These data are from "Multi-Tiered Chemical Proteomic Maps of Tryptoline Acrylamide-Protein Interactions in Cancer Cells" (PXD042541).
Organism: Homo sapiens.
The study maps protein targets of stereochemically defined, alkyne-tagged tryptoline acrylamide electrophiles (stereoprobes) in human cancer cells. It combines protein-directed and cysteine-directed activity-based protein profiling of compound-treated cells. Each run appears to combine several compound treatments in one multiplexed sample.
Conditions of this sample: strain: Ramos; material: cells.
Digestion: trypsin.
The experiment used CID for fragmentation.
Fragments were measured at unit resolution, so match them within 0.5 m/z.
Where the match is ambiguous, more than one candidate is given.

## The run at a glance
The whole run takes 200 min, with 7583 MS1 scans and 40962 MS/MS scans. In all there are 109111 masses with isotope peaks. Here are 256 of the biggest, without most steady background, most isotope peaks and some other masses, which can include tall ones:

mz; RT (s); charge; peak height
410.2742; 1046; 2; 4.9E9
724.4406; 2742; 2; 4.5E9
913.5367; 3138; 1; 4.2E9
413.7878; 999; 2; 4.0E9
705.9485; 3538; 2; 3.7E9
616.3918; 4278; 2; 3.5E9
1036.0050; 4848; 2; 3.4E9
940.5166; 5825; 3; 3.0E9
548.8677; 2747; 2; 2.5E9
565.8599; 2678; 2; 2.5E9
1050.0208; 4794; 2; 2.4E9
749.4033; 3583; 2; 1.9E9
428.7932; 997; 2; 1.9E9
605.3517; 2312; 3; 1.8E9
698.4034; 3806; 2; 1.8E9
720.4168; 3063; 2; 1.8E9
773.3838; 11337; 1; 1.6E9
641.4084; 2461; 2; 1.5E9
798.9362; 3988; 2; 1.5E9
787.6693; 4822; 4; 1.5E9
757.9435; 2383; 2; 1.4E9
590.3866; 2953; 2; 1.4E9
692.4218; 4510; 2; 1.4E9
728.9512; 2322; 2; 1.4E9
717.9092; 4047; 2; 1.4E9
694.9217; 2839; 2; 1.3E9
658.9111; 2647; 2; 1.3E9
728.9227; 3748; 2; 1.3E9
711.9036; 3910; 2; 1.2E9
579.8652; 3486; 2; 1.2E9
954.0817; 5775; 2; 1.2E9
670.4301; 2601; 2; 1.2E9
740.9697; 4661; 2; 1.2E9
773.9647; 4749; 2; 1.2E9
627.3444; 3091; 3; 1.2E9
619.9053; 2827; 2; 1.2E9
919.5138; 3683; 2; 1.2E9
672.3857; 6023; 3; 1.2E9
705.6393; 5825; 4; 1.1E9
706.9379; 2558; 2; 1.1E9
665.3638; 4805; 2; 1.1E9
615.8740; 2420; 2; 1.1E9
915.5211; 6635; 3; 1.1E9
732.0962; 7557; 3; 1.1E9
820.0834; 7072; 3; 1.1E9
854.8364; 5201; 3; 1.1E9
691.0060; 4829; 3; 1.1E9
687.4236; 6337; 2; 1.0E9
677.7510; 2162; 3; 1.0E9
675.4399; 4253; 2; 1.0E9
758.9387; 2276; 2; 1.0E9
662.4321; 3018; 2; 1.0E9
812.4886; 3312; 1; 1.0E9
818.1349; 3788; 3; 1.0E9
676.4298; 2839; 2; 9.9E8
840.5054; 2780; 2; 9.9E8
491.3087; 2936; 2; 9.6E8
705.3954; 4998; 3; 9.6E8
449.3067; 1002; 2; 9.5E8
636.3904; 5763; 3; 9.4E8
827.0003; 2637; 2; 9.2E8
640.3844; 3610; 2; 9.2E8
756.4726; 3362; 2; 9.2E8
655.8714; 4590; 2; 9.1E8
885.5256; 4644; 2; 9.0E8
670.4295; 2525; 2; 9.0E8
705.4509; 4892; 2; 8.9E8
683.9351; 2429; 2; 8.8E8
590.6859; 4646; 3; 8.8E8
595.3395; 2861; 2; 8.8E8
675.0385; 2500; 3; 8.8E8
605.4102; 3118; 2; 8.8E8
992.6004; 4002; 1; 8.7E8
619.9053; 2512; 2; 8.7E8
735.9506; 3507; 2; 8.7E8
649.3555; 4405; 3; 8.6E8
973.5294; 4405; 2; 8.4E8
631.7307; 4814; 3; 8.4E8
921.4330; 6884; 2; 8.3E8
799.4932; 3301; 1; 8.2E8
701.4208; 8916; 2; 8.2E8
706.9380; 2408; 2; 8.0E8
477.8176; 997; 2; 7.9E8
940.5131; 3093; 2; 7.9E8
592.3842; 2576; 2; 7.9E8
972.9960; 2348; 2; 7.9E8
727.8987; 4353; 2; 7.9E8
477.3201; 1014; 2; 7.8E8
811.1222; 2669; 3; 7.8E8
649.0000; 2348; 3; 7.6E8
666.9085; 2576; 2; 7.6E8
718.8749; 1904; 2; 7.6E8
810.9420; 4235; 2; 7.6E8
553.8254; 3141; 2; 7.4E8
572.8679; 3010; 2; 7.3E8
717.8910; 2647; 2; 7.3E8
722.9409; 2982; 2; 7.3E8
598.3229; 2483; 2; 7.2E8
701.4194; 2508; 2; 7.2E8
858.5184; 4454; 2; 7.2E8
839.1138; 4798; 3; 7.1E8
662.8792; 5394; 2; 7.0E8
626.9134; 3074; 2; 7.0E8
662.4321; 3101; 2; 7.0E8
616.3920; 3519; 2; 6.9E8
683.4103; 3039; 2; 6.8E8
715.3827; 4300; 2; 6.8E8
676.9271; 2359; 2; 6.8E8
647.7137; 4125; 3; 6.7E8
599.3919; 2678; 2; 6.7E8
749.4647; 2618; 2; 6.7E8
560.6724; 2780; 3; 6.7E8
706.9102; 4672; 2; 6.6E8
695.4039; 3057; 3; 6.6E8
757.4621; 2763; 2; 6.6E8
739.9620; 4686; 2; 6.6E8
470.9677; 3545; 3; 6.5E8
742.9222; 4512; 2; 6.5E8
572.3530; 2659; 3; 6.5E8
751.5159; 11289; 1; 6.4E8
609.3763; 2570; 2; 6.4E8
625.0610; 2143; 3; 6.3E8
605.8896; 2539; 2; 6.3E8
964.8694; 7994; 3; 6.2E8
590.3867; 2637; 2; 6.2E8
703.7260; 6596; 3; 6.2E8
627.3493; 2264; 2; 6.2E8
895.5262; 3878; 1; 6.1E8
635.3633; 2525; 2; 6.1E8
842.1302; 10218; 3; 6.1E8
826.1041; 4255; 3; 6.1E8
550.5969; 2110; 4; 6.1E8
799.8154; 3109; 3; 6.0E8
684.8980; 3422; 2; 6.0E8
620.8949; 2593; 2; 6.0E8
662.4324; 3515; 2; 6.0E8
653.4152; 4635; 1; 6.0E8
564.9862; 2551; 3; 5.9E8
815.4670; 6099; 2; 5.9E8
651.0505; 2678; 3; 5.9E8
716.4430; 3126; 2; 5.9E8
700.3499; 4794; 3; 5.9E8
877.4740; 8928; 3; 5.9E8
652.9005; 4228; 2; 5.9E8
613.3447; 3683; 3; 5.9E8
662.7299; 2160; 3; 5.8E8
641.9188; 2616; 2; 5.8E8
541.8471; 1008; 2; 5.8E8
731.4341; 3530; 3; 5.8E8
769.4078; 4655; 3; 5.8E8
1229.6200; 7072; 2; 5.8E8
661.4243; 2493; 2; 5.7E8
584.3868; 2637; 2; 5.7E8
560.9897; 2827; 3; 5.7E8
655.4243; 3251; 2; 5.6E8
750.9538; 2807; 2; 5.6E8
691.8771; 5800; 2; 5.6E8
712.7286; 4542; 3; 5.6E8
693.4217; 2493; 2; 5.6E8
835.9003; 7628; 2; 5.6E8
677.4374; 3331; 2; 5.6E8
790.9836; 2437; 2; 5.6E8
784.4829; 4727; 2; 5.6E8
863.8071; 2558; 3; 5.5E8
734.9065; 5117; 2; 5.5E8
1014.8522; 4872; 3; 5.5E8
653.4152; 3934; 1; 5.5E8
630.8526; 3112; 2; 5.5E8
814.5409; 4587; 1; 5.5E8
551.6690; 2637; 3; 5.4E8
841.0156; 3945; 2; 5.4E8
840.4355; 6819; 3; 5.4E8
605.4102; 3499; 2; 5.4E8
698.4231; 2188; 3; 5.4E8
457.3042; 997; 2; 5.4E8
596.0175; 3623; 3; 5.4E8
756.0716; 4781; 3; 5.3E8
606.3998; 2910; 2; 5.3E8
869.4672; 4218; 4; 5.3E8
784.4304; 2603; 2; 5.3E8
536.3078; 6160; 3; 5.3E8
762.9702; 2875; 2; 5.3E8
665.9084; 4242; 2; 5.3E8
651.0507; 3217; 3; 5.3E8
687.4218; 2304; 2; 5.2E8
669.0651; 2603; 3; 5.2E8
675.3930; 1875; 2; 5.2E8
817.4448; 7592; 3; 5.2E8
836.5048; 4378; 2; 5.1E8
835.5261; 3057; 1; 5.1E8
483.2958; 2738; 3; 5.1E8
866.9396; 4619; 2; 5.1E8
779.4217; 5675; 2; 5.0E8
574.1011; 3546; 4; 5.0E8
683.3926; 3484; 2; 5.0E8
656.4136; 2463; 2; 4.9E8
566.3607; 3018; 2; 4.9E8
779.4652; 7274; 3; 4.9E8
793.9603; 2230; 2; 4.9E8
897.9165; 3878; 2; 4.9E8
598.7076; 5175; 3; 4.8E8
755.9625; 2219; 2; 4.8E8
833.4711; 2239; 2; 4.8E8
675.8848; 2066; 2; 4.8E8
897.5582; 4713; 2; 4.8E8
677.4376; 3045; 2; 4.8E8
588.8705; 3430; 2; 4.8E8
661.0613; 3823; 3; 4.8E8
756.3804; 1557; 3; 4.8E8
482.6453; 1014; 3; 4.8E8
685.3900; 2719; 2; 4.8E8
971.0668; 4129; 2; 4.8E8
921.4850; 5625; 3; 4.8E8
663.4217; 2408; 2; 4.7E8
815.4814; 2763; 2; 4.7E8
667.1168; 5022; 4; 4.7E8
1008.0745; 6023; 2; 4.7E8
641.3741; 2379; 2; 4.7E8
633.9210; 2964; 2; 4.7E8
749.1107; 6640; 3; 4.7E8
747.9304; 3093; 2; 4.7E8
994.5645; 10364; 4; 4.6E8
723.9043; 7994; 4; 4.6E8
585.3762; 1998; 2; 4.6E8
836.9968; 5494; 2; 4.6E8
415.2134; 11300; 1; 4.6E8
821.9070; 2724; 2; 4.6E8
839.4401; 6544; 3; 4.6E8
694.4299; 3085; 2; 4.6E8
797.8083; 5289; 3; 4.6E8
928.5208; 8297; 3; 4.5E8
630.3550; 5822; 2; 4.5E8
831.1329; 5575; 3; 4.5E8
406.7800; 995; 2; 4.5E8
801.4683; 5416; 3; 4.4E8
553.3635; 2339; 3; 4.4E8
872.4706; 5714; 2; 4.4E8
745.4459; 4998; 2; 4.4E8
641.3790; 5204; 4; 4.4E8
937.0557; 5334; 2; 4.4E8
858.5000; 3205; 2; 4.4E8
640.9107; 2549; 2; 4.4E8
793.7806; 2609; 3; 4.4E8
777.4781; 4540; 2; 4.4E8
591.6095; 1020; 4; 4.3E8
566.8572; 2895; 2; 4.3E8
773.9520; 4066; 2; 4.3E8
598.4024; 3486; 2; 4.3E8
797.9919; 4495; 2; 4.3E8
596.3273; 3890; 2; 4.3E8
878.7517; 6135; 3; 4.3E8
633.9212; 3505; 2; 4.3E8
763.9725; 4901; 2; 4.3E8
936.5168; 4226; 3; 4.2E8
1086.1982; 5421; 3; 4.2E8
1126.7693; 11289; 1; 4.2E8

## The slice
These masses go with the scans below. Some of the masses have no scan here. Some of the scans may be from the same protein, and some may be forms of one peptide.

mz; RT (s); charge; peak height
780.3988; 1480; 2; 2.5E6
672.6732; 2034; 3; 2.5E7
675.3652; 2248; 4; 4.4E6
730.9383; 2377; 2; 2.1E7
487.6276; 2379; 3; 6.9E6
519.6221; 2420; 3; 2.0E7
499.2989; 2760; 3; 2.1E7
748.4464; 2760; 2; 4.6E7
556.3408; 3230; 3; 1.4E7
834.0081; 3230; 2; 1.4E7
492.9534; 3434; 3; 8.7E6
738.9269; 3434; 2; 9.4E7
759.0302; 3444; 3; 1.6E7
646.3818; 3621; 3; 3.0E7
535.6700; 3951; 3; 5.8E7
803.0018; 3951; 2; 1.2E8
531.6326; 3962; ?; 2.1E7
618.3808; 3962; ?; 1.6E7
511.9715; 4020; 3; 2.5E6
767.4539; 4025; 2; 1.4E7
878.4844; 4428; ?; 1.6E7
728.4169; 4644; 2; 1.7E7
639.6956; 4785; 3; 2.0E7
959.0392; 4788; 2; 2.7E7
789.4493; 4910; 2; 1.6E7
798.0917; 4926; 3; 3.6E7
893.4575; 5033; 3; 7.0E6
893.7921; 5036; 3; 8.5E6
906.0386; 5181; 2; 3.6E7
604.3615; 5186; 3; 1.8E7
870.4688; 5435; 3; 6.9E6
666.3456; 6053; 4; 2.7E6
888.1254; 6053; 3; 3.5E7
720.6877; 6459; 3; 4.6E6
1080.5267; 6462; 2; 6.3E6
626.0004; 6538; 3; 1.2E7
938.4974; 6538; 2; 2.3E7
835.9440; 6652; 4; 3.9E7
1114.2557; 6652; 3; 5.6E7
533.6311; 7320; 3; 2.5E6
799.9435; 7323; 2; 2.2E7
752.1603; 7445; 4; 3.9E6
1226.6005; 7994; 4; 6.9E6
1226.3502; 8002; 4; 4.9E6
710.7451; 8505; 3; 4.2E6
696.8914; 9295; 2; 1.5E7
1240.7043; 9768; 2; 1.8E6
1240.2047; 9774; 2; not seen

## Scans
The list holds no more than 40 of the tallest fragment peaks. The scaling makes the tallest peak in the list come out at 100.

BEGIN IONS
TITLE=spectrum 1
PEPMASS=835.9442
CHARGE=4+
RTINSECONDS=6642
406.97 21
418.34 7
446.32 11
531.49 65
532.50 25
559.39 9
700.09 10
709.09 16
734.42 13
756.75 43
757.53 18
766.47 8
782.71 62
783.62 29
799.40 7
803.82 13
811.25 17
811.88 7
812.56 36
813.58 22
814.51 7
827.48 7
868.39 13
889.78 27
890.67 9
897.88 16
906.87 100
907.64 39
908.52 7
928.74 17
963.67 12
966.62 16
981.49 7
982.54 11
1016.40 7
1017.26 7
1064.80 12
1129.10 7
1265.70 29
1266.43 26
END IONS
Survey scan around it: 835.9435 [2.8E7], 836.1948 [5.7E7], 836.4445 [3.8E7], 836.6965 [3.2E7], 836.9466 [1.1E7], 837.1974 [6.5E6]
Labelled peaks:
906.87 y18++
531.49 b2+
782.71 y16++ or b5+
812.56 y8+
889.78 b14++
532.50 b2+ iso1
813.58 y8+ iso1
406.97 y8++
709.09 b11++
897.88 y18-H2O++ or b6+
446.32 y4+
559.39 y5+
1016.40 b16++
418.34 b1+
Proposed peptide: (tmtpro)-LLPPGDTSEDSLFTPRPGEGSAPGVLPSSR [0.90]
Protein: Pleckstrin homology domain-containing family A member 2 (PLEKHA2, Q9HB19)

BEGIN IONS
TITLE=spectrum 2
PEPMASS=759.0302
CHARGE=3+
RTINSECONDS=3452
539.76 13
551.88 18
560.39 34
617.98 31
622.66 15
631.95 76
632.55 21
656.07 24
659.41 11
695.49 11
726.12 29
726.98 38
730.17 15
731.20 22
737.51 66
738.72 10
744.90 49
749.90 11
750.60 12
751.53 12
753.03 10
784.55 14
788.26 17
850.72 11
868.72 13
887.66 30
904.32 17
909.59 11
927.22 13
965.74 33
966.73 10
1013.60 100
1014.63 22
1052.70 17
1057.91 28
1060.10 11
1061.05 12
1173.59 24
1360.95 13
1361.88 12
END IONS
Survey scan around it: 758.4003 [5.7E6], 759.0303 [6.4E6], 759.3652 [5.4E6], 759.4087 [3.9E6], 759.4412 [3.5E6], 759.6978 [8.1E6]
Labelled peaks:
1013.60 y8+
631.95 b8++
965.74 b6+
656.07 y10++
1173.59 y9+
1014.63 y8+ iso1
551.88 b7++
850.72 b5+
966.73 b6+ iso1
Proposed peptide: (tmtpro)-TVFVVDHC(cam)PYMAESC(cam)R [0.99]
Protein: Integrator complex subunit 13 (INTS13, Q9NVM9)

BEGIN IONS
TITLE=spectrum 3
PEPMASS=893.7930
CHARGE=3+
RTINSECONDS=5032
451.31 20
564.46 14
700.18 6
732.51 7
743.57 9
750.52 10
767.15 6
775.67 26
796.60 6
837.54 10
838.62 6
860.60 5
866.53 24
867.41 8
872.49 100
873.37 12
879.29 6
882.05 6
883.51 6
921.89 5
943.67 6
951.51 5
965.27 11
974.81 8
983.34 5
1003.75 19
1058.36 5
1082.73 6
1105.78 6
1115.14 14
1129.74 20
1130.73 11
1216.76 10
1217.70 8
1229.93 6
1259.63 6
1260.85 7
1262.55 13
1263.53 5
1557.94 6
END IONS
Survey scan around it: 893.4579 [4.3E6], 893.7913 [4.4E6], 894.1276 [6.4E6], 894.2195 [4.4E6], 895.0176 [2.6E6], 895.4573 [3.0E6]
Labelled peaks:
775.67 y10++
1129.74 b7+
451.31 y1+
564.46 y2+
965.27 b14++
1130.73 b7+ iso1
837.54 y4+
1216.76 b8+
750.52 y3+
1217.70 b8+ iso1
974.81 y5+
838.62 y4+ iso1
1557.94 b11+
943.67 b5+
1105.78 b16-H2O++
1058.36 b15++
Proposed peptide: (tmtpro)-TFYVQADSPEDM(ox)HSWIK(tmtpro) picked at isotope +1 [0.90]; (tmtpro)-TFYVQADSP(ox)EDMHSWIK(tmtpro) picked at isotope +1 [0.05]
The site of the modification is ambiguous.
Protein: Pleckstrin homology domain-containing family A member 2 (PLEKHA2, Q9HB19)

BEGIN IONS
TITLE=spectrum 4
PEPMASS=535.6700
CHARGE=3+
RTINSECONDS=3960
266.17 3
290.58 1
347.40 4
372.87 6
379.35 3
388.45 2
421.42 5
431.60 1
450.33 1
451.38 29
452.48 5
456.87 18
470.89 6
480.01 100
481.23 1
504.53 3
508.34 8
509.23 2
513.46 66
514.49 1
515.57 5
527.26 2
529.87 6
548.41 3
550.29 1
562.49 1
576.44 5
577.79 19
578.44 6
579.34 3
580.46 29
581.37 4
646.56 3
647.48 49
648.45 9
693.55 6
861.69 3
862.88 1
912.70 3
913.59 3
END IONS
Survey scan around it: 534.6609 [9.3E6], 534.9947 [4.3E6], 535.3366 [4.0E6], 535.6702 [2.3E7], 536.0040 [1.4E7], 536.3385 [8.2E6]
Labelled peaks:
480.01 y6++
513.46 b8++
647.48 b4+
451.38 y1+
580.46 y2+
577.79 b9++
456.87 b7++
648.45 b4+ iso1
372.87 b5++
470.89 y6-H2O++
693.55 y3+
421.42 b6++
576.44 b3+
515.57 y7++
452.48 y1+ iso1
347.40 y3++
581.37 y2+ iso1
861.69 y5+
912.70 b7+
504.53 b8-H2O++
548.41 a3+
862.88 y5+ iso1
Proposed peptide: (tmtpro)-SLAAPPALEK(tmtpro) [0.99]
Protein: Pleckstrin homology domain-containing family A member 2 (PLEKHA2, Q9HB19)

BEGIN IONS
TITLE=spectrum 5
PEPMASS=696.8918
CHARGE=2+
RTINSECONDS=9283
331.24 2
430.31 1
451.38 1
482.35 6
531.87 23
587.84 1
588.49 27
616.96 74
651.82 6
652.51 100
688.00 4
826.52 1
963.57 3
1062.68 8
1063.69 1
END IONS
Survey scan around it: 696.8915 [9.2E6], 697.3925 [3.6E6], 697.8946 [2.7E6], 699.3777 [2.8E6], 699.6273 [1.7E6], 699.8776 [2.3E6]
Labelled peaks:
588.49 b8++
1062.68 b7+
688.00 prec-H2O++
963.57 b6+
331.24 y4+
1063.69 b7+ iso1
430.31 y5+
826.52 y9+
Proposed peptide: (tmtpro)-DFPDLAVLGAA [0.90]
Protein: ADP-ribosylation factor-binding protein GGA2 (GGA2, Q9UJY4)

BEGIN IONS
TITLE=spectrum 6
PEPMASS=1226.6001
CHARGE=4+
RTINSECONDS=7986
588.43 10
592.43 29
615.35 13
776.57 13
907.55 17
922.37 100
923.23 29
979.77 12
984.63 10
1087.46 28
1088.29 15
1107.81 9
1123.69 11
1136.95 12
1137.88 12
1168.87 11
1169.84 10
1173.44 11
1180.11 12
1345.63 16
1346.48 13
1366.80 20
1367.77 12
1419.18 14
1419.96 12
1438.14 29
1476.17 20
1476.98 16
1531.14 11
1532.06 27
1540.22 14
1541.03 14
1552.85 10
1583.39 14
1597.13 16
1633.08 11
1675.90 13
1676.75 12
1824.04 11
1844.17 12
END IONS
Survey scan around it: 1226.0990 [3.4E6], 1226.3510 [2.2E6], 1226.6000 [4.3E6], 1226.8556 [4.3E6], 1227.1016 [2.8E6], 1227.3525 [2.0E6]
Labelled peaks:
922.37 y14++
1438.14 y35+++
592.43 b3+
1366.80 b10+
1476.17 y23++ or y36+++
907.55 b6+
1597.13 y25++
1345.63 y21++
1540.22 y24++
1419.18 y22++
1675.90 y27++
776.57 b5+
1367.77 b10+ iso1
1844.17 y14+
1824.04 b14+
1168.87 y7+
1123.69 b8+
1552.85 b11+
984.63 y23+++
588.43 y2+
1169.84 y7+ iso1
Proposed peptide: (tmtpro)-ATDPSMSEQDWSAIQNFC(cam)EQVNTDPN(deam)GPTHAPWLLAHK(tmtpro) picked at isotope +1 [0.80]; (tmtpro)-ATDPSMSEQDWSAIQNFC(cam)EQVN(deam)TDPNGPTHAPWLLAHK(tmtpro) picked at isotope +1 [0.05]; none of these [0.15]
Protein: ADP-ribosylation factor-binding protein GGA2 (GGA2, Q9UJY4)

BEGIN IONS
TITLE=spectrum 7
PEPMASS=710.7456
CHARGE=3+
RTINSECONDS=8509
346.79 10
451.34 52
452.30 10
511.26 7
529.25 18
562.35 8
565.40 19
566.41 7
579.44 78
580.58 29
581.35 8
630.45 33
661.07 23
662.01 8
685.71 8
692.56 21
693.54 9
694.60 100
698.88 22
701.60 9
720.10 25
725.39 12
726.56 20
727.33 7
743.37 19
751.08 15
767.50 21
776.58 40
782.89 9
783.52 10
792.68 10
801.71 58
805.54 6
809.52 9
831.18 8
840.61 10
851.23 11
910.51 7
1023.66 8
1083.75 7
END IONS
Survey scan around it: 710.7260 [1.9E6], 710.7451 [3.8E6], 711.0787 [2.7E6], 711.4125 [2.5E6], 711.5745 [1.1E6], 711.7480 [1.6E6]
Labelled peaks:
694.60 y9++
579.44 y2+
801.71 y11++
451.34 y1+
776.58 b14++
630.45 y8++
580.58 y2+ iso1
720.10 b13++
692.56 y3+
767.50 b14-H2O++
743.37 b7+
529.25 b5+
751.08 y10++
725.39 b7-H2O+
851.23 y12++
452.30 y1+ iso1
840.61 b15++
346.79 y3++
792.68 y11-H2O++
693.54 y3+ iso1
562.35 y2-NH3+
511.26 b5-H2O+
1083.75 b10+
805.54 y4+
Proposed peptide: ENDAVTIQVLNQLIQK(tmtpro) [0.99]
Protein: Vacuolar protein sorting-associated protein 35 (VPS35, Q96QK1)

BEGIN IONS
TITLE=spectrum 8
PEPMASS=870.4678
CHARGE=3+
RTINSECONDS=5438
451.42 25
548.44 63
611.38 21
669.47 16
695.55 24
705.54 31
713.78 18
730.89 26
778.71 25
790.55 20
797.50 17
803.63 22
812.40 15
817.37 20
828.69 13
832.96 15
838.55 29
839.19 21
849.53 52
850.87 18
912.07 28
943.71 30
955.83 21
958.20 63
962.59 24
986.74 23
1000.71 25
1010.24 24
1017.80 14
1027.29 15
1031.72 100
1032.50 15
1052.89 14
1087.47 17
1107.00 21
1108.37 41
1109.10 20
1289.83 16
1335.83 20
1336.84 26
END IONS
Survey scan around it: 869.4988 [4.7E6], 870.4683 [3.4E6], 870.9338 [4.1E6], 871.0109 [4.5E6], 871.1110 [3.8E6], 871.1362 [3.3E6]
Labelled peaks:
1031.72 y14++ or b14++
548.44 y2+ or b2+
958.20 b13++
705.54 b9++
451.42 y1+
695.55 y3+
986.74 y5+
803.63 b11-H2O++
812.40 b11++
Proposed peptide: (tmtpro)-RSEDDYEPIITYQFPK(tmtpro) [0.90]
Protein: DENN domain-containing protein 2D (DENND2D, Q9H6A0)

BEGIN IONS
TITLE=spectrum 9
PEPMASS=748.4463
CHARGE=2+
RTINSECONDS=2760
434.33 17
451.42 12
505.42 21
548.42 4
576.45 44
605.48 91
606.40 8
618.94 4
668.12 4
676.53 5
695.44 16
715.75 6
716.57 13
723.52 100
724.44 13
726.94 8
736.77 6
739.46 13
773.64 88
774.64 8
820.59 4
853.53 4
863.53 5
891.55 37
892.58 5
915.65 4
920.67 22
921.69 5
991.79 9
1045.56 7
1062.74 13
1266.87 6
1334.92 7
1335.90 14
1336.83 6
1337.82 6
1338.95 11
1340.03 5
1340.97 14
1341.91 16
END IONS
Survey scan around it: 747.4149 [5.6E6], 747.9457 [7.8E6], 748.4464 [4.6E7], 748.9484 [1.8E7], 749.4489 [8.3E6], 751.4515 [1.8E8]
Labelled peaks:
723.52 b4+
605.48 y3+
773.64 y5+
576.45 b3+
891.55 b6+
920.67 y6+
505.42 b2+
434.33 b1+
724.44 b4+ iso1
1062.74 y8+
739.46 prec-H2O++
451.42 y1+
991.79 y7+
774.64 y5+ iso1
606.40 y3+ iso1
892.58 b6+ iso1
863.53 a6+
676.53 y4+
921.69 y6+ iso1
548.42 a3+
820.59 b5+
Proposed peptide: (tmtpro)-EAAFPAPGK(tmtpro) [0.99]
Protein: DENN domain-containing protein 2D (DENND2D, Q9H6A0)

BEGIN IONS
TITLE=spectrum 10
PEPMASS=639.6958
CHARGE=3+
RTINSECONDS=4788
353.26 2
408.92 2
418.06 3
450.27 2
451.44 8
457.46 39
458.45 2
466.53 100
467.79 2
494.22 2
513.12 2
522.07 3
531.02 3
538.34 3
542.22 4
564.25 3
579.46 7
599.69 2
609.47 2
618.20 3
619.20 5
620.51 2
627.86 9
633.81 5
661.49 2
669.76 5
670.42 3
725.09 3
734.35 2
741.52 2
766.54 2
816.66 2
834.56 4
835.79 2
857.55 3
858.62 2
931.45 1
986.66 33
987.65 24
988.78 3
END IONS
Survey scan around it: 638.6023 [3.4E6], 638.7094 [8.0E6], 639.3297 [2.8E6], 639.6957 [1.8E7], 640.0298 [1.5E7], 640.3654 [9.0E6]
Labelled peaks:
466.53 y6++
457.46 y6-H2O++
986.66 b5+
987.65 b5+ iso1
451.44 y1+
579.46 y2+
834.56 y5+
531.02 y7++
418.06 y5++
857.55 b4+
Proposed peptide: (tmtpro)-FYLEEPPGTQK(tmtpro) [0.99]
Protein: 5'-3' exoribonuclease 1 (XRN1, Q8IZH2)

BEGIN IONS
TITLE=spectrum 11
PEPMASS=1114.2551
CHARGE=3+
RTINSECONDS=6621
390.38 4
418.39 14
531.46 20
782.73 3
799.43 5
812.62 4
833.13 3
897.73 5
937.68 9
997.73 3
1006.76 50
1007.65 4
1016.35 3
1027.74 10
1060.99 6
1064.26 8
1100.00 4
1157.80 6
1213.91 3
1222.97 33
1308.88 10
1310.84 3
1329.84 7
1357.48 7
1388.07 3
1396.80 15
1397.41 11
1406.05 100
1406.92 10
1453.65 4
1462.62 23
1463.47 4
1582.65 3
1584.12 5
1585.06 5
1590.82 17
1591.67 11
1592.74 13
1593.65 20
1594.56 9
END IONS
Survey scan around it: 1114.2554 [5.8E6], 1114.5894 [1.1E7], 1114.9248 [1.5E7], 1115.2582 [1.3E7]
The same neutral mass as scan 1, in a different charge state and at about the same time. Shared peaks include that scan's b1+, b2+, b16++ and y8+.
Labelled peaks:
1406.05 y28++
1006.76 y20++
1222.97 y24++
1462.62 y29++
531.46 b2+
1396.80 y28-H2O++
418.39 b1+
1027.74 y11+
1308.88 y26++
937.68 y28+++
1064.26 y21++
1329.84 b10+
1357.48 y27++
1157.80 b19++
1584.12 b29++
897.73 b6+
390.38 a1+
812.62 y8+
833.13 y17++
997.73 y20-H2O++
1310.84 y14+
1016.35 b16++
Proposed peptide: (tmtpro)-LLPPGDTSEDSLFTPRPGEGSAPGVLPSSR [0.90]
Protein: Pleckstrin homology domain-containing family A member 2 (PLEKHA2, Q9HB19)

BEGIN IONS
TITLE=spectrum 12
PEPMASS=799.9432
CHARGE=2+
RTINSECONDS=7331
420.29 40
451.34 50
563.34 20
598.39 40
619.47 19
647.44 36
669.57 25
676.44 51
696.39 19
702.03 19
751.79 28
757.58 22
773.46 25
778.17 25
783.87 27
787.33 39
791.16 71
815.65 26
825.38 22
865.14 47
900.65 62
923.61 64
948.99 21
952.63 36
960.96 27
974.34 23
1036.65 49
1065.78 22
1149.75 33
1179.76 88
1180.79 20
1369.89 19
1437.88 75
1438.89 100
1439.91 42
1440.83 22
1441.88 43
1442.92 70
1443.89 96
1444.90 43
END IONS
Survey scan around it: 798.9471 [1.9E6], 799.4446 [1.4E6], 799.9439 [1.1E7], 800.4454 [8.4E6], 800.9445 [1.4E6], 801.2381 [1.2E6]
Labelled peaks:
1179.76 y10+
791.16 prec-H2O++
923.61 b5+
676.44 y6+
1036.65 b6+
420.29 b1+
647.44 b3+
952.63 y8+
1149.75 b7+
1065.78 y9+
563.34 y5+
1180.79 y10+ iso1
619.47 a3+
Proposed peptide: (tmtpro)-DNLFEIITSSR [0.99]
Protein: Pleckstrin homology domain-containing family A member 2 (PLEKHA2, Q9HB19)

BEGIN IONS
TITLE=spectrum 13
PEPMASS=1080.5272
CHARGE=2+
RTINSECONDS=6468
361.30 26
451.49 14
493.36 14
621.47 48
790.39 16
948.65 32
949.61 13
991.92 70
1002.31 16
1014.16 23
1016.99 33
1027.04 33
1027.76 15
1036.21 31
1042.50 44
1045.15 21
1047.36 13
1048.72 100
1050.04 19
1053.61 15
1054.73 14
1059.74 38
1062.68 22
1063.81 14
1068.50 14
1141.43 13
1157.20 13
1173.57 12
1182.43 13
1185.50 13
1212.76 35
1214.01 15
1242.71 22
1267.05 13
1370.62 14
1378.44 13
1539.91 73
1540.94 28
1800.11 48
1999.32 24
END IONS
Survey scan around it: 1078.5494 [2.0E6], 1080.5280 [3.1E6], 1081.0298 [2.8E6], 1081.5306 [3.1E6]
Labelled peaks:
1539.91 y14+
621.47 b3+
1800.11 b14+
1212.76 y11+
948.65 b6+
1540.94 y14+ iso1
361.30 y3+
1242.71 b8+
790.39 y8+
493.36 b2+
949.61 b6+ iso1
Proposed peptide: (tmtpro)-GMQPTEFFQSLGGDGER [0.90]
Protein: Proteasome subunit beta type-8 (PSMB8, P28062)

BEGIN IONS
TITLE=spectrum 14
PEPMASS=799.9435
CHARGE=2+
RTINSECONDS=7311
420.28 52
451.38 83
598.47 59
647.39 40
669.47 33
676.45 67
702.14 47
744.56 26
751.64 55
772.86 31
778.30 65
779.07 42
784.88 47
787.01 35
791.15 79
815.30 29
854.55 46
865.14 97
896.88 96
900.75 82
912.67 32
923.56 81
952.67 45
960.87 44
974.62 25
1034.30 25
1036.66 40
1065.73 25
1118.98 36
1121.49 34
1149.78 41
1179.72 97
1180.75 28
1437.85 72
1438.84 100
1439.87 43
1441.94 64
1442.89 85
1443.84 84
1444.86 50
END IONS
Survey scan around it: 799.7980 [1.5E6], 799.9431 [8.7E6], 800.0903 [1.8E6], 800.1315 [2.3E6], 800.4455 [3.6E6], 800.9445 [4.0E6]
Same precursor as scan 12 and at about the same time. The peaks in common include scan 12's b3+, b5+, b6+, b7+, y6+, y8+, y9+ and y10+.
Labelled peaks:
1179.72 y10+
923.56 b5+
791.15 prec-H2O++
676.45 y6+
420.28 b1+
952.67 y8+
1149.78 b7+
647.39 b3+
1036.66 b6+
1180.75 y10+ iso1
1065.73 y9+
Proposed peptide: (tmtpro)-DNLFEIITSSR [0.99]
Protein: Pleckstrin homology domain-containing family A member 2 (PLEKHA2, Q9HB19)

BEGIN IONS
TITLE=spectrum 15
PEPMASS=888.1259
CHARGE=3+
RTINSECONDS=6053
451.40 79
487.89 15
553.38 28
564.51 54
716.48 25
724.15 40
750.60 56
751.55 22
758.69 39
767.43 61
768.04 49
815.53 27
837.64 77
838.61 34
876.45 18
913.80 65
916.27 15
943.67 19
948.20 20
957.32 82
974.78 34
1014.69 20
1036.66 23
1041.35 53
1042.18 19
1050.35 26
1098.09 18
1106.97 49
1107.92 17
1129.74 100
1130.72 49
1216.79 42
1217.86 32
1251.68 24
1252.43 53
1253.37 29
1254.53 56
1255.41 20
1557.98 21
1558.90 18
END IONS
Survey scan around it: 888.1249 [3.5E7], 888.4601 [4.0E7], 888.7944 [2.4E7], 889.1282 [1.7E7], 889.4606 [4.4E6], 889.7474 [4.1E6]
Labelled peaks:
957.32 b14++
451.40 y1+
837.64 y4+
913.80 b13++
767.43 y10++
750.60 y3+
564.51 y2+
1106.97 b16++
1216.79 b8+
724.15 y9++
838.61 y4+ iso1
974.78 y5+
1217.86 b8+ iso1
553.38 b2+
815.53 b4+
1050.35 b15++
716.48 b3+
751.55 y3+ iso1
1557.98 b11+
1014.69 b6+
948.20 b14-H2O++
943.67 b5+
1558.90 b11+ iso1
487.89 y5++
Proposed peptide: (tmtpro)-TFYVQADSPEDMHSWIK(tmtpro) [0.99]
Protein: Pleckstrin homology domain-containing family A member 2 (PLEKHA2, Q9HB19)

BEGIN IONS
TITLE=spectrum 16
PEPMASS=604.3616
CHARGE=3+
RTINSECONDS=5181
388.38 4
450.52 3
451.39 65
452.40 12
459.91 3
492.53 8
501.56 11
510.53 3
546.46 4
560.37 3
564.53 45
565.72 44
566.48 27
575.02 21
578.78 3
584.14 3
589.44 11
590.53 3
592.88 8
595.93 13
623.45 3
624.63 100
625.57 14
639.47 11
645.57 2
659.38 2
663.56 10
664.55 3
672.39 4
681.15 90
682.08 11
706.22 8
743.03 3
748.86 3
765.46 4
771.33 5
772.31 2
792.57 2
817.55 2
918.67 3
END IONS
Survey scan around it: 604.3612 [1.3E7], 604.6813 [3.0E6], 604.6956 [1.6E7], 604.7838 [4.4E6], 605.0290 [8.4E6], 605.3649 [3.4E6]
Labelled peaks:
624.63 b10++
681.15 b11++
451.39 y1+
564.53 y2+
575.02 b9++
452.40 y1+ iso1
589.44 b4+
501.56 b8-H2O++
663.56 y3+
546.46 y2-H2O+
459.91 b7++
510.53 b8++
664.55 y3+ iso1
918.67 b7+
590.53 b4+ iso1
792.57 y4+
645.57 y3-H2O+
817.55 b6+
Proposed peptide: (tmtpro)-GGGLPMTTEVLK(tmtpro) [0.99]
Protein: Pleckstrin homology domain-containing family A member 2 (PLEKHA2, Q9HB19)

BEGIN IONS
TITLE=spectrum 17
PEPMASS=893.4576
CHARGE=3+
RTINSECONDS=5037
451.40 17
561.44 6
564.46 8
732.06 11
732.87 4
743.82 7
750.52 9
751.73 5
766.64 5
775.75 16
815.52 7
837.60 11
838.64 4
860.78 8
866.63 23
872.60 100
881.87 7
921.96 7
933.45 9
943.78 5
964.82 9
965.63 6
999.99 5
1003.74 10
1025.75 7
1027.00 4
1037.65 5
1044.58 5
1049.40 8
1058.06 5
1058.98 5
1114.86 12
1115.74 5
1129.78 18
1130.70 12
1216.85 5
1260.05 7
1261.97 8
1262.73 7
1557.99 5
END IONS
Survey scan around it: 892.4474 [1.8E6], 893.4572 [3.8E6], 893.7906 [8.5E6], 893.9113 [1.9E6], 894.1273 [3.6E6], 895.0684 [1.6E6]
Compared with scan 15, the neutral mass is about 16.00 Da heavier. Recurring here: scan 15's b4+, y1+, y2+, y3+ and y4+. Moved by the same mass, divided by the ion's charge: that scan's b14++ to 964.82, b15++ to 1058.06, b16++ to 1114.86, y9++ to 732.06, y10++ to 775.75.
Labelled peaks:
1129.78 b7+
451.40 y1+
775.75 y10++
1130.70 b7+ iso1
1114.86 b16++
732.06 y9++
837.60 y4+
750.52 y3+
964.82 b14++
1049.40 b15-H2O++ or b15-NH3++
564.46 y2+
815.52 b4+
561.44 y6++
1058.06 b15++
838.64 y4+ iso1
Proposed peptide: (tmtpro)-TFYVQADSPEDM(ox)HSWIK(tmtpro) [0.99]
Protein: Pleckstrin homology domain-containing family A member 2 (PLEKHA2, Q9HB19)

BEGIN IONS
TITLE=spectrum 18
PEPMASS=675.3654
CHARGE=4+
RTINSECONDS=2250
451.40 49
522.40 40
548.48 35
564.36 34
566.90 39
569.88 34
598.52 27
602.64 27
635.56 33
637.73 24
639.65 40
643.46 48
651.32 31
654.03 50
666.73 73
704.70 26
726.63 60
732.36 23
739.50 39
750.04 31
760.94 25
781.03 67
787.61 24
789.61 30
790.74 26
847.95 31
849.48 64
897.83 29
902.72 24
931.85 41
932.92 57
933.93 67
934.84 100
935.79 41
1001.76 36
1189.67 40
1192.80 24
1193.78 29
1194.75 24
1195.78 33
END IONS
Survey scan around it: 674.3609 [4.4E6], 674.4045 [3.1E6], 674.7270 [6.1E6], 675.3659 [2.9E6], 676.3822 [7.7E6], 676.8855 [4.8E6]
Labelled peaks:
781.03 y11++
849.48 y12++
726.63 b17+++
451.40 y1+
522.40 y2+
566.90 y12+++
1001.76 b7+
569.88 b8++
1195.78 b9+
651.32 y3+
789.61 b5+
602.64 b14+++
598.52 b9++
902.72 b6+
637.73 y14+++ or b10-H2O++
732.36 y17+++
Proposed peptide: (tmtpro)-LSNGLLVHGPQC(cam)HSENEAK(tmtpro) [0.99]
Protein: 5'-3' exoribonuclease 1 (XRN1, Q8IZH2)

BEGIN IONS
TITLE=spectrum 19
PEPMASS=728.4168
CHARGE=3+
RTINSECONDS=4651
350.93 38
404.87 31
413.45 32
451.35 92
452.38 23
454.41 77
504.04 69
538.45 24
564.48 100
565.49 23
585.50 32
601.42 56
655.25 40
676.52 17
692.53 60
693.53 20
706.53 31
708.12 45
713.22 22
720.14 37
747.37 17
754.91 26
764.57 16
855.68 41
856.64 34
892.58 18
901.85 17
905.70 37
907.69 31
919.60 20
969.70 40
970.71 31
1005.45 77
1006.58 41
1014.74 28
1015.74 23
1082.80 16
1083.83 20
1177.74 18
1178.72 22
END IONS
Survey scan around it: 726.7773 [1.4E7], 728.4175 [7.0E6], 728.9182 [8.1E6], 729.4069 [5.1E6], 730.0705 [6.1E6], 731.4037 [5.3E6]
Labelled peaks: -
Proposed peptide: no confident match

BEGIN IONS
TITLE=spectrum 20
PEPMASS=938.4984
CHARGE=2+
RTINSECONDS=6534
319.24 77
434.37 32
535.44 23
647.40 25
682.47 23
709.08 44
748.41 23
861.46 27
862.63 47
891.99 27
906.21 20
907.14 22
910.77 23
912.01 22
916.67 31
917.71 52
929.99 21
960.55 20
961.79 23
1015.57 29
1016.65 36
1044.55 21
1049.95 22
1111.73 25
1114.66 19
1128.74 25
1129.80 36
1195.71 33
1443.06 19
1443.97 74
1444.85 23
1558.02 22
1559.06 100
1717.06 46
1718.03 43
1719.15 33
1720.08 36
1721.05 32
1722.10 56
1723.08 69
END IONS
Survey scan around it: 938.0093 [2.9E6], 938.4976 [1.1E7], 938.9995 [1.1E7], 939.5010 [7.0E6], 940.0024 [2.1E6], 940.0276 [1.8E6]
Labelled peaks:
319.24 y3+
434.37 b1+ or y4+
916.67 b5+
1015.57 b6+
861.46 y8+
1128.74 b7+
1111.73 b7-NH3+
647.40 y6+
682.47 b3+
535.44 b2+
748.41 y7+
1558.02 b11+
960.55 y9+
1443.06 b10+ or y13+
Proposed peptide: (tmtpro)-ETFSFVLTNVDGSR [0.99]
Protein: DENN domain-containing protein 2D (DENND2D, Q9H6A0)

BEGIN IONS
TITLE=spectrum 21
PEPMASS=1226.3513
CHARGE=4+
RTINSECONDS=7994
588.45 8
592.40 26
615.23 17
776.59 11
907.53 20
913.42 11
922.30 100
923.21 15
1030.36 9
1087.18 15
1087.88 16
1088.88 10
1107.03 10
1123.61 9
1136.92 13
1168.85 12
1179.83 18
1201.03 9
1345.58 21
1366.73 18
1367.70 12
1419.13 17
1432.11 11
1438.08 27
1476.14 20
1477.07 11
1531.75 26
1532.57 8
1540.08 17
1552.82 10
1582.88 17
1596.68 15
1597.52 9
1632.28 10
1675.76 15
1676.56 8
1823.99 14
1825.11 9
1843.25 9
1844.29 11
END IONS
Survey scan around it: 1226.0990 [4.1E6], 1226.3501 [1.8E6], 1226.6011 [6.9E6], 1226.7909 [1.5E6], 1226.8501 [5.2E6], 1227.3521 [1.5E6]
Labelled peaks:
922.30 y14++
1438.08 y35+++
592.40 b3+
1476.14 y36+++ or y23++
907.53 b6+
1179.83 y28+++
1366.73 b10+
1419.13 y22++
1087.88 y17++
1675.76 y27++
1823.99 b14+
1168.85 y7+
1367.70 b10+ iso1
776.59 b5+
1552.82 b11+
1123.61 b8+
1825.11 b14+ iso1
588.45 y2+
Proposed peptide: (tmtpro)-ATDPSMSEQDWSAIQNFC(cam)EQVNTDPN(deam)GPTHAPWLLAHK(tmtpro) [0.45]; (tmtpro)-ATDPSMSEQDWSAIQNFC(cam)EQVNTDPNGPTHAPWLLAHK(tmtpro) picked at isotope +1 [0.35]; (tmtpro)-ATDPSMSEQDWSAIQNFC(cam)EQVN(deam)TDPNGPTHAPWLLAHK(tmtpro) [0.10]; none of these [0.10]
Deamidation and a 13C precursor both add about 1 Da.
Protein: ADP-ribosylation factor-binding protein GGA2 (GGA2, Q9UJY4)

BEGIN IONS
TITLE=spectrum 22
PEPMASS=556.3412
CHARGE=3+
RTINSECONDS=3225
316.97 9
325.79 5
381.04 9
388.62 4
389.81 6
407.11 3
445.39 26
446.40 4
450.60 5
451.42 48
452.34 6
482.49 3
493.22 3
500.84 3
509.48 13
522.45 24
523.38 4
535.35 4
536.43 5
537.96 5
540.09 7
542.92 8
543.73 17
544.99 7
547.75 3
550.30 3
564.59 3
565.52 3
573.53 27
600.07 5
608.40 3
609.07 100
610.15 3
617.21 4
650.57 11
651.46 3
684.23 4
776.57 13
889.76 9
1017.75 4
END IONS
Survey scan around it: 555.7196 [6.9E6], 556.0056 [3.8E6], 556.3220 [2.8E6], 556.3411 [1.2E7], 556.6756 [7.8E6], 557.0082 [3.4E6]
Labelled peaks:
609.07 b8++
451.42 y1+
573.53 b7++
445.39 b5++
522.45 y2+
776.57 b4+
509.48 b6++
650.57 y3+
889.76 b5+
389.81 y4++
452.34 y1+ iso1
600.07 b8-H2O++
325.79 y3++
523.38 y2+ iso1
1017.75 b6+
651.46 y3+ iso1
Proposed peptide: (tmtpro)-LTQELQQAK(tmtpro) [0.99]
Protein: Centromere protein F (CENPF, P49454)

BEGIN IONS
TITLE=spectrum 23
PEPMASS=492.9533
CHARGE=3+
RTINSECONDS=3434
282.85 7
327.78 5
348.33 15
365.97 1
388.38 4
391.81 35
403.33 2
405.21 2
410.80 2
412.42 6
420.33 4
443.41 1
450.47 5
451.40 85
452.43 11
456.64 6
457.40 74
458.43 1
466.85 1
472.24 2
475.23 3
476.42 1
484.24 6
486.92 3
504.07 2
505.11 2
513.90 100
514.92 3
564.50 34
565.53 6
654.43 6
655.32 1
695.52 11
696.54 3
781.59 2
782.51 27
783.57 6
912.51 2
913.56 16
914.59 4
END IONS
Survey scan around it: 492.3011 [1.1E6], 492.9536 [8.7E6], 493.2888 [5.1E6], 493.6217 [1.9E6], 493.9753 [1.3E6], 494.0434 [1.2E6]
Labelled peaks:
513.90 b6++
451.40 y1+
457.40 b5++
391.81 b4++
564.50 y2+
782.51 b4+
913.56 b5+
348.33 y3++
452.43 y1+ iso1
695.52 y3+
282.85 y2++
565.53 y2+ iso1
654.43 b3+
783.57 b4+ iso1
412.42 y4++
914.59 b5+ iso1
420.33 b1+
696.54 y3+ iso1
655.32 b3+ iso1
Proposed peptide: (tmtpro)-DAYQMLK(tmtpro) [0.99]
Protein: ADP-ribosylation factor-binding protein GGA2 (GGA2, Q9UJY4)

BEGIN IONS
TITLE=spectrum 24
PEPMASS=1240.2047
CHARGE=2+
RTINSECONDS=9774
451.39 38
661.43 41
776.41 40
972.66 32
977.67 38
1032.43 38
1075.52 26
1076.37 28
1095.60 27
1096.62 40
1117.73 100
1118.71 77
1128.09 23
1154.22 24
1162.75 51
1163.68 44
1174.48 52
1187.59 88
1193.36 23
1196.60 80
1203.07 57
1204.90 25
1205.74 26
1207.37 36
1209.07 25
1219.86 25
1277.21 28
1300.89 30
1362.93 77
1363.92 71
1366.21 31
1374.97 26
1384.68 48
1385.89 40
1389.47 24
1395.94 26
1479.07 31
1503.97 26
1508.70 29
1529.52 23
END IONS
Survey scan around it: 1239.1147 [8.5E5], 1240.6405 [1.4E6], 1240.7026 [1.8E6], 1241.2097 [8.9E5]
Labelled peaks:
1117.73 b7+
1118.71 b7+ iso1
1362.93 y10+
1363.92 y10+ iso1
1162.75 y8+
1163.68 y8+ iso1
661.43 b3+
776.41 b4+
977.67 y6+
451.39 y1+
1374.97 b10+
1204.90 b8+
Proposed peptide: (tmtpro)-LQDDILDSLGQGINELK(tmtpro) [0.99]
Protein: DENN domain-containing protein 2D (DENND2D, Q9H6A0)

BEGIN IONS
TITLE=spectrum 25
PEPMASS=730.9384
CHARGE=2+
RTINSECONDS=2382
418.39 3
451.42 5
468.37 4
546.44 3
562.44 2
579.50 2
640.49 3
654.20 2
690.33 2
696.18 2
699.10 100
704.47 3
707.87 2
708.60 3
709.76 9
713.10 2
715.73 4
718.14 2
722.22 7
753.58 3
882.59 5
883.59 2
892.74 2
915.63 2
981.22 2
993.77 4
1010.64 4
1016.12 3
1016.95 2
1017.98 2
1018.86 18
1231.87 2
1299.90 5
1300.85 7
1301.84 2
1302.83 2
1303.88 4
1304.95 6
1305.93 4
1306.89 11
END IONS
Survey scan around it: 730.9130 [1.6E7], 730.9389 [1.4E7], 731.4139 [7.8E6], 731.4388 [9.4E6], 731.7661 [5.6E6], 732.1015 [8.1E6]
Labelled peaks:
722.22 prec-H2O++
882.59 b5+
451.42 y1+
1010.64 b6+
993.77 y6+
468.37 b1+
708.60 y3+
640.49 b3+
753.58 b4+
883.59 b5+ iso1
579.50 y2+
562.44 y2-NH3+
892.74 y5+
Proposed peptide: (tmtpro)-YTALEQK(tmtpro) [0.90]
Protein: Centromere protein F (CENPF, P49454)

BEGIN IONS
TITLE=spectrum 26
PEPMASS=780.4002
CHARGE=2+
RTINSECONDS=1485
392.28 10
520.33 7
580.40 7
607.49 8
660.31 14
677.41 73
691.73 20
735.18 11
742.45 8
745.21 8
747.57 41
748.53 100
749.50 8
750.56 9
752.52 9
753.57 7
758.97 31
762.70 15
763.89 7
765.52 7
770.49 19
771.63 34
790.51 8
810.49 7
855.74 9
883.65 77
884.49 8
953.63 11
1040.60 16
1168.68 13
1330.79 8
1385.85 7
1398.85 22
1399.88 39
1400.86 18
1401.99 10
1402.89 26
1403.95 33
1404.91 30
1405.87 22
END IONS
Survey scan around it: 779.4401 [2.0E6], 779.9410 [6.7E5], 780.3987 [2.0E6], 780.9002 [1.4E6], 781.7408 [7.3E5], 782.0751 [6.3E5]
Labelled peaks:
883.65 b5+
677.41 y6+
771.63 prec-H2O++
770.49 b4+
1040.60 y9+
660.31 y6-NH3+
1168.68 y10+ or b8+
953.63 y8+
392.28 y3+ or b1+
752.52 b4-H2O+
790.51 y7+
884.49 b5+ iso1
607.49 b3+
742.45 a4+
580.40 y5+
520.33 b2+
1385.85 b10+
Proposed peptide: (tmtpro)-SQSYIPTSGC(cam)R [0.99]
Protein: Pleckstrin homology domain-containing family A member 2 (PLEKHA2, Q9HB19)

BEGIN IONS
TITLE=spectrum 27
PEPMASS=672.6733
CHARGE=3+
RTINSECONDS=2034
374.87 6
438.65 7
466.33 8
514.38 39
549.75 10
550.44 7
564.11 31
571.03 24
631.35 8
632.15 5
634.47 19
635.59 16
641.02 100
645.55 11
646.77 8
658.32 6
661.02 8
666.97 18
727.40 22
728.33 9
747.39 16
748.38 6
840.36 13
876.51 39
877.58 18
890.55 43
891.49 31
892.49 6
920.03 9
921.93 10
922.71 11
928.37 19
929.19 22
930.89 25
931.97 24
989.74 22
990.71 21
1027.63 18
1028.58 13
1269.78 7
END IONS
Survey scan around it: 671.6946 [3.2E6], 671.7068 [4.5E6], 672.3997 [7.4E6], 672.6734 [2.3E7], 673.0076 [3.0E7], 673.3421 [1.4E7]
Labelled peaks:
890.55 y7+
876.51 b5+
514.38 y8++
891.49 y7+ iso1
564.11 b7++
571.03 y9++
989.74 b6+
727.40 y6+
634.47 b3+
877.58 b5+ iso1
1027.63 y8+
666.97 prec-H2O+++
747.39 b4+
1028.58 y8+ iso1
840.36 b12++
645.55 b8++
921.93 b13++
728.33 y6+ iso1
466.33 y4+
550.44 y5-NH3+
1269.78 y10+
748.38 b4+ iso1
Proposed peptide: (tmtpro)-TNNIELHYC(cam)TGAYR [0.99]
Protein: Integrator complex subunit 13 (INTS13, Q9NVM9)

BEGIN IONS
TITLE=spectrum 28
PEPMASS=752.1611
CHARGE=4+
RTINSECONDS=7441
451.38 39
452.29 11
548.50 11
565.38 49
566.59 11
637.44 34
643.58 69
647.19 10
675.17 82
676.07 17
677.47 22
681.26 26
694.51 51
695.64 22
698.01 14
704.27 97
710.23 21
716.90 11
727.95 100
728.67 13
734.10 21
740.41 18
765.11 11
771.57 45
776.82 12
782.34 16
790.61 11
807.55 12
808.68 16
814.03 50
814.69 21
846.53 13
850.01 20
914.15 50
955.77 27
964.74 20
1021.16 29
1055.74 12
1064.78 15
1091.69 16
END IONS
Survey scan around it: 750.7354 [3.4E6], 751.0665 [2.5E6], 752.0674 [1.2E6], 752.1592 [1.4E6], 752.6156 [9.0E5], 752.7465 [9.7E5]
Labelled peaks:
694.51 y3+
814.03 b12++
914.15 b14++
565.38 y2+
451.38 y1+
1021.16 b16++
695.64 y3+ iso1
964.74 b15++
740.41 y11++
1064.78 b17++
846.53 y13++
1055.74 b17-H2O++
807.55 y4+
790.61 b4+ or y4-NH3+
452.29 y1+ iso1
Proposed peptide: (tmtpro)-LQEDTSAHQNVVAETLSALENK(tmtpro) [0.99]
Protein: Centromere protein F (CENPF, P49454)

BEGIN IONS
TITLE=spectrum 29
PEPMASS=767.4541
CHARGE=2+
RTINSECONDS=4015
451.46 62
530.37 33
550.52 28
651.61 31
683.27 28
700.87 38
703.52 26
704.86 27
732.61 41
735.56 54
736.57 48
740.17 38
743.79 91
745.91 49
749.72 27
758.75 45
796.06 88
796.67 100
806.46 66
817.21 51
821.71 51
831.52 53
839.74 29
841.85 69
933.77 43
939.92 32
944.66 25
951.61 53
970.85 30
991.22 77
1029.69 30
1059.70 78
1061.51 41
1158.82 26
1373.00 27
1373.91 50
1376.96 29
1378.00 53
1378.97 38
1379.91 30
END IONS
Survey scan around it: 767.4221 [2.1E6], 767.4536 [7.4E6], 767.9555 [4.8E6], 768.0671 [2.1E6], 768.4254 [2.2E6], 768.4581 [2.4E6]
Labelled peaks:
831.52 b5+
758.75 prec-H2O++
732.61 b4+
1029.69 y9+
703.52 y6+
1158.82 y10+
944.66 b6+
Proposed peptide: (tmtpro)-AENLVLSTNLR [0.90]
Protein: Centromere protein F (CENPF, P49454)

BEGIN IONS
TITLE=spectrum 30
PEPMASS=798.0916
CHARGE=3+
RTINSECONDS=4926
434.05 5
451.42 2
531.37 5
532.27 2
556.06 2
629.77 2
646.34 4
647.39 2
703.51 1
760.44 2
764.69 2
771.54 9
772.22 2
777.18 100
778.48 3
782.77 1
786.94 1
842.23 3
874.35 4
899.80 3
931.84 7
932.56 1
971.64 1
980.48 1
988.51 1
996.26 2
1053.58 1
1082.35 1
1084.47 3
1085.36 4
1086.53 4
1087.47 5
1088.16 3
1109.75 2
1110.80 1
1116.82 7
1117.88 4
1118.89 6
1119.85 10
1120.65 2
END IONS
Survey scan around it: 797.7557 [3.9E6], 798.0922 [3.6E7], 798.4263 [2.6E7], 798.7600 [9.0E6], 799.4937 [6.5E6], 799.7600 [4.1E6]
Labelled peaks:
531.37 y4+
874.35 y7+
646.34 y5+
556.06 b4++
1109.75 b13++
532.27 y4+ iso1
647.39 y5+ iso1
Proposed peptide: (tmtpro)-EK(tmtpro)PFM(ox)FNLDDENIR [0.99]
Protein: Pleckstrin homology domain-containing family A member 2 (PLEKHA2, Q9HB19)

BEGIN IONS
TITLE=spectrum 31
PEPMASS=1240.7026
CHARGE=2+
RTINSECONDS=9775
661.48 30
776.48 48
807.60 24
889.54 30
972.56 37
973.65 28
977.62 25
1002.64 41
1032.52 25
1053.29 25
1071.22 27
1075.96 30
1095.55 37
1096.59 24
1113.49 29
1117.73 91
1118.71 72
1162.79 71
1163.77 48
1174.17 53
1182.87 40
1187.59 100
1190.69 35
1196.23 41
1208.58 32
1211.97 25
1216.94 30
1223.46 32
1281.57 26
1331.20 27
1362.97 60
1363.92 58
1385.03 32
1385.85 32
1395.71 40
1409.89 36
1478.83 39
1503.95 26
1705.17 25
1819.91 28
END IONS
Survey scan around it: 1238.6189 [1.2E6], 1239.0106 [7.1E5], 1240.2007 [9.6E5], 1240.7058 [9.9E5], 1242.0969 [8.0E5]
Labelled peaks:
1117.73 b7+
1118.71 b7+ iso1
776.48 b4+
1002.64 b6+
1478.83 y11+
889.54 b5+
661.48 b3+
1819.91 y14+
1503.95 b11+
1705.17 y13+
1032.52 y16++
977.62 y6+
807.60 y4+
Proposed peptide: (tmtpro)-LQDDILDSLGQ(deam)GINELK(tmtpro) [0.50]; none of these [0.50]
Protein: DENN domain-containing protein 2D (DENND2D, Q9H6A0), if the peptide is right

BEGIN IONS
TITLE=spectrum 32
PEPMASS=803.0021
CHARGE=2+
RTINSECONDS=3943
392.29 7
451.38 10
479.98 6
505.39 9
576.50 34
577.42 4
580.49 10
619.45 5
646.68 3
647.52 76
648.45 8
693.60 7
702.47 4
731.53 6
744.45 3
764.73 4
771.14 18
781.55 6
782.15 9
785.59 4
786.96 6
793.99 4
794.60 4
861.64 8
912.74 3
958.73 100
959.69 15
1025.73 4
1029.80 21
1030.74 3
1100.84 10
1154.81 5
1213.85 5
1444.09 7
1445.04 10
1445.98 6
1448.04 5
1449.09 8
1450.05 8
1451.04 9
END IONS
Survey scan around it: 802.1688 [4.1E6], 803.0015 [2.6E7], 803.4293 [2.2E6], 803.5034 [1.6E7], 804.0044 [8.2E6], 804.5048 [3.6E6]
The same neutral mass as scan 4, at another charge and at about the same time. The peaks in common include scan 4's b3+, b4+, b7+, y1+, y2+, y3+, y5+ and y6++.
Labelled peaks:
958.73 y6+
647.52 b4+
576.50 b3+
1029.80 y7+
959.69 y6+ iso1
451.38 y1+
580.49 y2+
1100.84 y8+
505.39 b2+
861.64 y5+
648.45 b4+ iso1
392.29 b1+
693.60 y3+
479.98 y6++
1154.81 b9+
1213.85 y9+
619.45 a4+
577.42 b3+ iso1
764.73 y4+
1025.73 b8+
912.74 b7+
1030.74 y7+ iso1
744.45 b5+
Proposed peptide: (tmtpro)-SLAAPPALEK(tmtpro) [0.99]
Protein: Pleckstrin homology domain-containing family A member 2 (PLEKHA2, Q9HB19)

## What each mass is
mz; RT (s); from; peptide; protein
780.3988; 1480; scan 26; (tmtpro)-SQSYIPTSGC(cam)R; PLEKHA2
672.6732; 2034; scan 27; (tmtpro)-TNNIELHYC(cam)TGAYR; INTS13
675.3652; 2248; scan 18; (tmtpro)-LSNGLLVHGPQC(cam)HSENEAK(tmtpro); XRN1
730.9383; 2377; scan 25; (tmtpro)-YTALEQK(tmtpro); CENPF
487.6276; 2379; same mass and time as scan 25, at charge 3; (tmtpro)-YTALEQK(tmtpro); CENPF
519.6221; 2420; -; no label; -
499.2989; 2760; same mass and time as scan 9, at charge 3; (tmtpro)-EAAFPAPGK(tmtpro); DENND2D
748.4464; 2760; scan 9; (tmtpro)-EAAFPAPGK(tmtpro); DENND2D
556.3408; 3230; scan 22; (tmtpro)-LTQELQQAK(tmtpro); CENPF
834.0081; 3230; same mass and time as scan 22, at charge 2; (tmtpro)-LTQELQQAK(tmtpro); CENPF
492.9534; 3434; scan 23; (tmtpro)-DAYQMLK(tmtpro); GGA2
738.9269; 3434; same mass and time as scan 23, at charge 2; (tmtpro)-DAYQMLK(tmtpro); GGA2
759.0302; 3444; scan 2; (tmtpro)-TVFVVDHC(cam)PYMAESC(cam)R; INTS13
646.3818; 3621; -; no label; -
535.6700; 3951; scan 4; (tmtpro)-SLAAPPALEK(tmtpro); PLEKHA2
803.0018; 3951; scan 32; (tmtpro)-SLAAPPALEK(tmtpro); PLEKHA2
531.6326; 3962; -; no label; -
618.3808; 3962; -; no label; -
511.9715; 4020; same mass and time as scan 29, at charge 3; (tmtpro)-AENLVLSTNLR; CENPF
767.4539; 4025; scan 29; (tmtpro)-AENLVLSTNLR; CENPF
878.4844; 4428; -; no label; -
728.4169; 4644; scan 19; no label; -
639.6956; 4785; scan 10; (tmtpro)-FYLEEPPGTQK(tmtpro); XRN1
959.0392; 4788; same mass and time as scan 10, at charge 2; (tmtpro)-FYLEEPPGTQK(tmtpro); XRN1
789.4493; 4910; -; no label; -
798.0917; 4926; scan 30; (tmtpro)-EK(tmtpro)PFM(ox)FNLDDENIR; PLEKHA2
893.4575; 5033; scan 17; (tmtpro)-TFYVQADSPEDM(ox)HSWIK(tmtpro); PLEKHA2
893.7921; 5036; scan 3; (tmtpro)-TFYVQADSPEDM(ox)HSWIK(tmtpro) picked at isotope +1 (site uncertain); PLEKHA2
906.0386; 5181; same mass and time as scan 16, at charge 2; (tmtpro)-GGGLPMTTEVLK(tmtpro); PLEKHA2
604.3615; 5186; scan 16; (tmtpro)-GGGLPMTTEVLK(tmtpro); PLEKHA2
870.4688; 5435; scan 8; (tmtpro)-RSEDDYEPIITYQFPK(tmtpro); DENND2D
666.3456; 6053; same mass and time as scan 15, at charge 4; (tmtpro)-TFYVQADSPEDMHSWIK(tmtpro); PLEKHA2
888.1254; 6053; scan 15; (tmtpro)-TFYVQADSPEDMHSWIK(tmtpro); PLEKHA2
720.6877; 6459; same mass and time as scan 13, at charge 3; (tmtpro)-GMQPTEFFQSLGGDGER; PSMB8
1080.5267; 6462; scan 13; (tmtpro)-GMQPTEFFQSLGGDGER; PSMB8
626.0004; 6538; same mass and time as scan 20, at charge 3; (tmtpro)-ETFSFVLTNVDGSR; DENND2D
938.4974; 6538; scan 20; (tmtpro)-ETFSFVLTNVDGSR; DENND2D
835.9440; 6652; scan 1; (tmtpro)-LLPPGDTSEDSLFTPRPGEGSAPGVLPSSR; PLEKHA2
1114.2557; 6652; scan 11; (tmtpro)-LLPPGDTSEDSLFTPRPGEGSAPGVLPSSR; PLEKHA2
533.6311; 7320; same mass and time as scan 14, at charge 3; (tmtpro)-DNLFEIITSSR; PLEKHA2
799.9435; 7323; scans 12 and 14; (tmtpro)-DNLFEIITSSR; PLEKHA2
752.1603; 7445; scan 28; (tmtpro)-LQEDTSAHQNVVAETLSALENK(tmtpro); CENPF
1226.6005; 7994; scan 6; (tmtpro)-ATDPSMSEQDWSAIQNFC(cam)EQVNTDPN(deam)GPTHAPWLLAHK(tmtpro) picked at isotope +1 (uncertain); GGA2
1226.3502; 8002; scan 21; (tmtpro)-ATDPSMSEQDWSAIQNFC(cam)EQVNTDPN(deam)GPTHAPWLLAHK(tmtpro) (uncertain); GGA2
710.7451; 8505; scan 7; ENDAVTIQVLNQLIQK(tmtpro); VPS35
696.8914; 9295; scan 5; (tmtpro)-DFPDLAVLGAA; GGA2
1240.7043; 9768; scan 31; (tmtpro)-LQDDILDSLGQ(deam)GINELK(tmtpro) (only a guess); DENND2D, if the peptide is right
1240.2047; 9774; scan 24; (tmtpro)-LQDDILDSLGQGINELK(tmtpro); DENND2D

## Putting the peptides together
- Scans 1, 3, 4, 11, 12, 14, 15, 16, 17, 26, 30 and 32: 7 peptides of Pleckstrin homology domain-containing family A member 2 (PLEKHA2, Q9HB19). These scans cover residues 119-140, 182-192, 264-291, 367-396 and 408-421 of its 425 residues.
- Scans 2 and 27: 2 peptides of Integrator complex subunit 13 (INTS13, Q9NVM9). These scans cover residues 10-25 and 323-336 of its 706 residues.
- Scans 5, 6, 21 and 23: 3 peptides of ADP-ribosylation factor-binding protein GGA2 (GGA2, Q9UJY4). These scans cover residues 33-70, 150-156 and 603-613 of its 613 residues.
- Scans 8, 9, 20 and 24: 4 peptides of DENN domain-containing protein 2D (DENND2D, Q9H6A0). These scans cover residues 66-81, 120-133, 193-201 and 350-366 of its 471 residues. Scan 31 may belong here too.
- Scans 10 and 18: 2 peptides of 5'-3' exoribonuclease 1 (XRN1, Q8IZH2). These scans cover residues 737-747 and 1476-1494 of its 1706 residues.
- Scans 22, 25, 28 and 29: 4 peptides of Centromere protein F (CENPF, P49454). These scans cover residues 357-363, 421-429, 888-909 and 1444-1454 of its 3114 residues.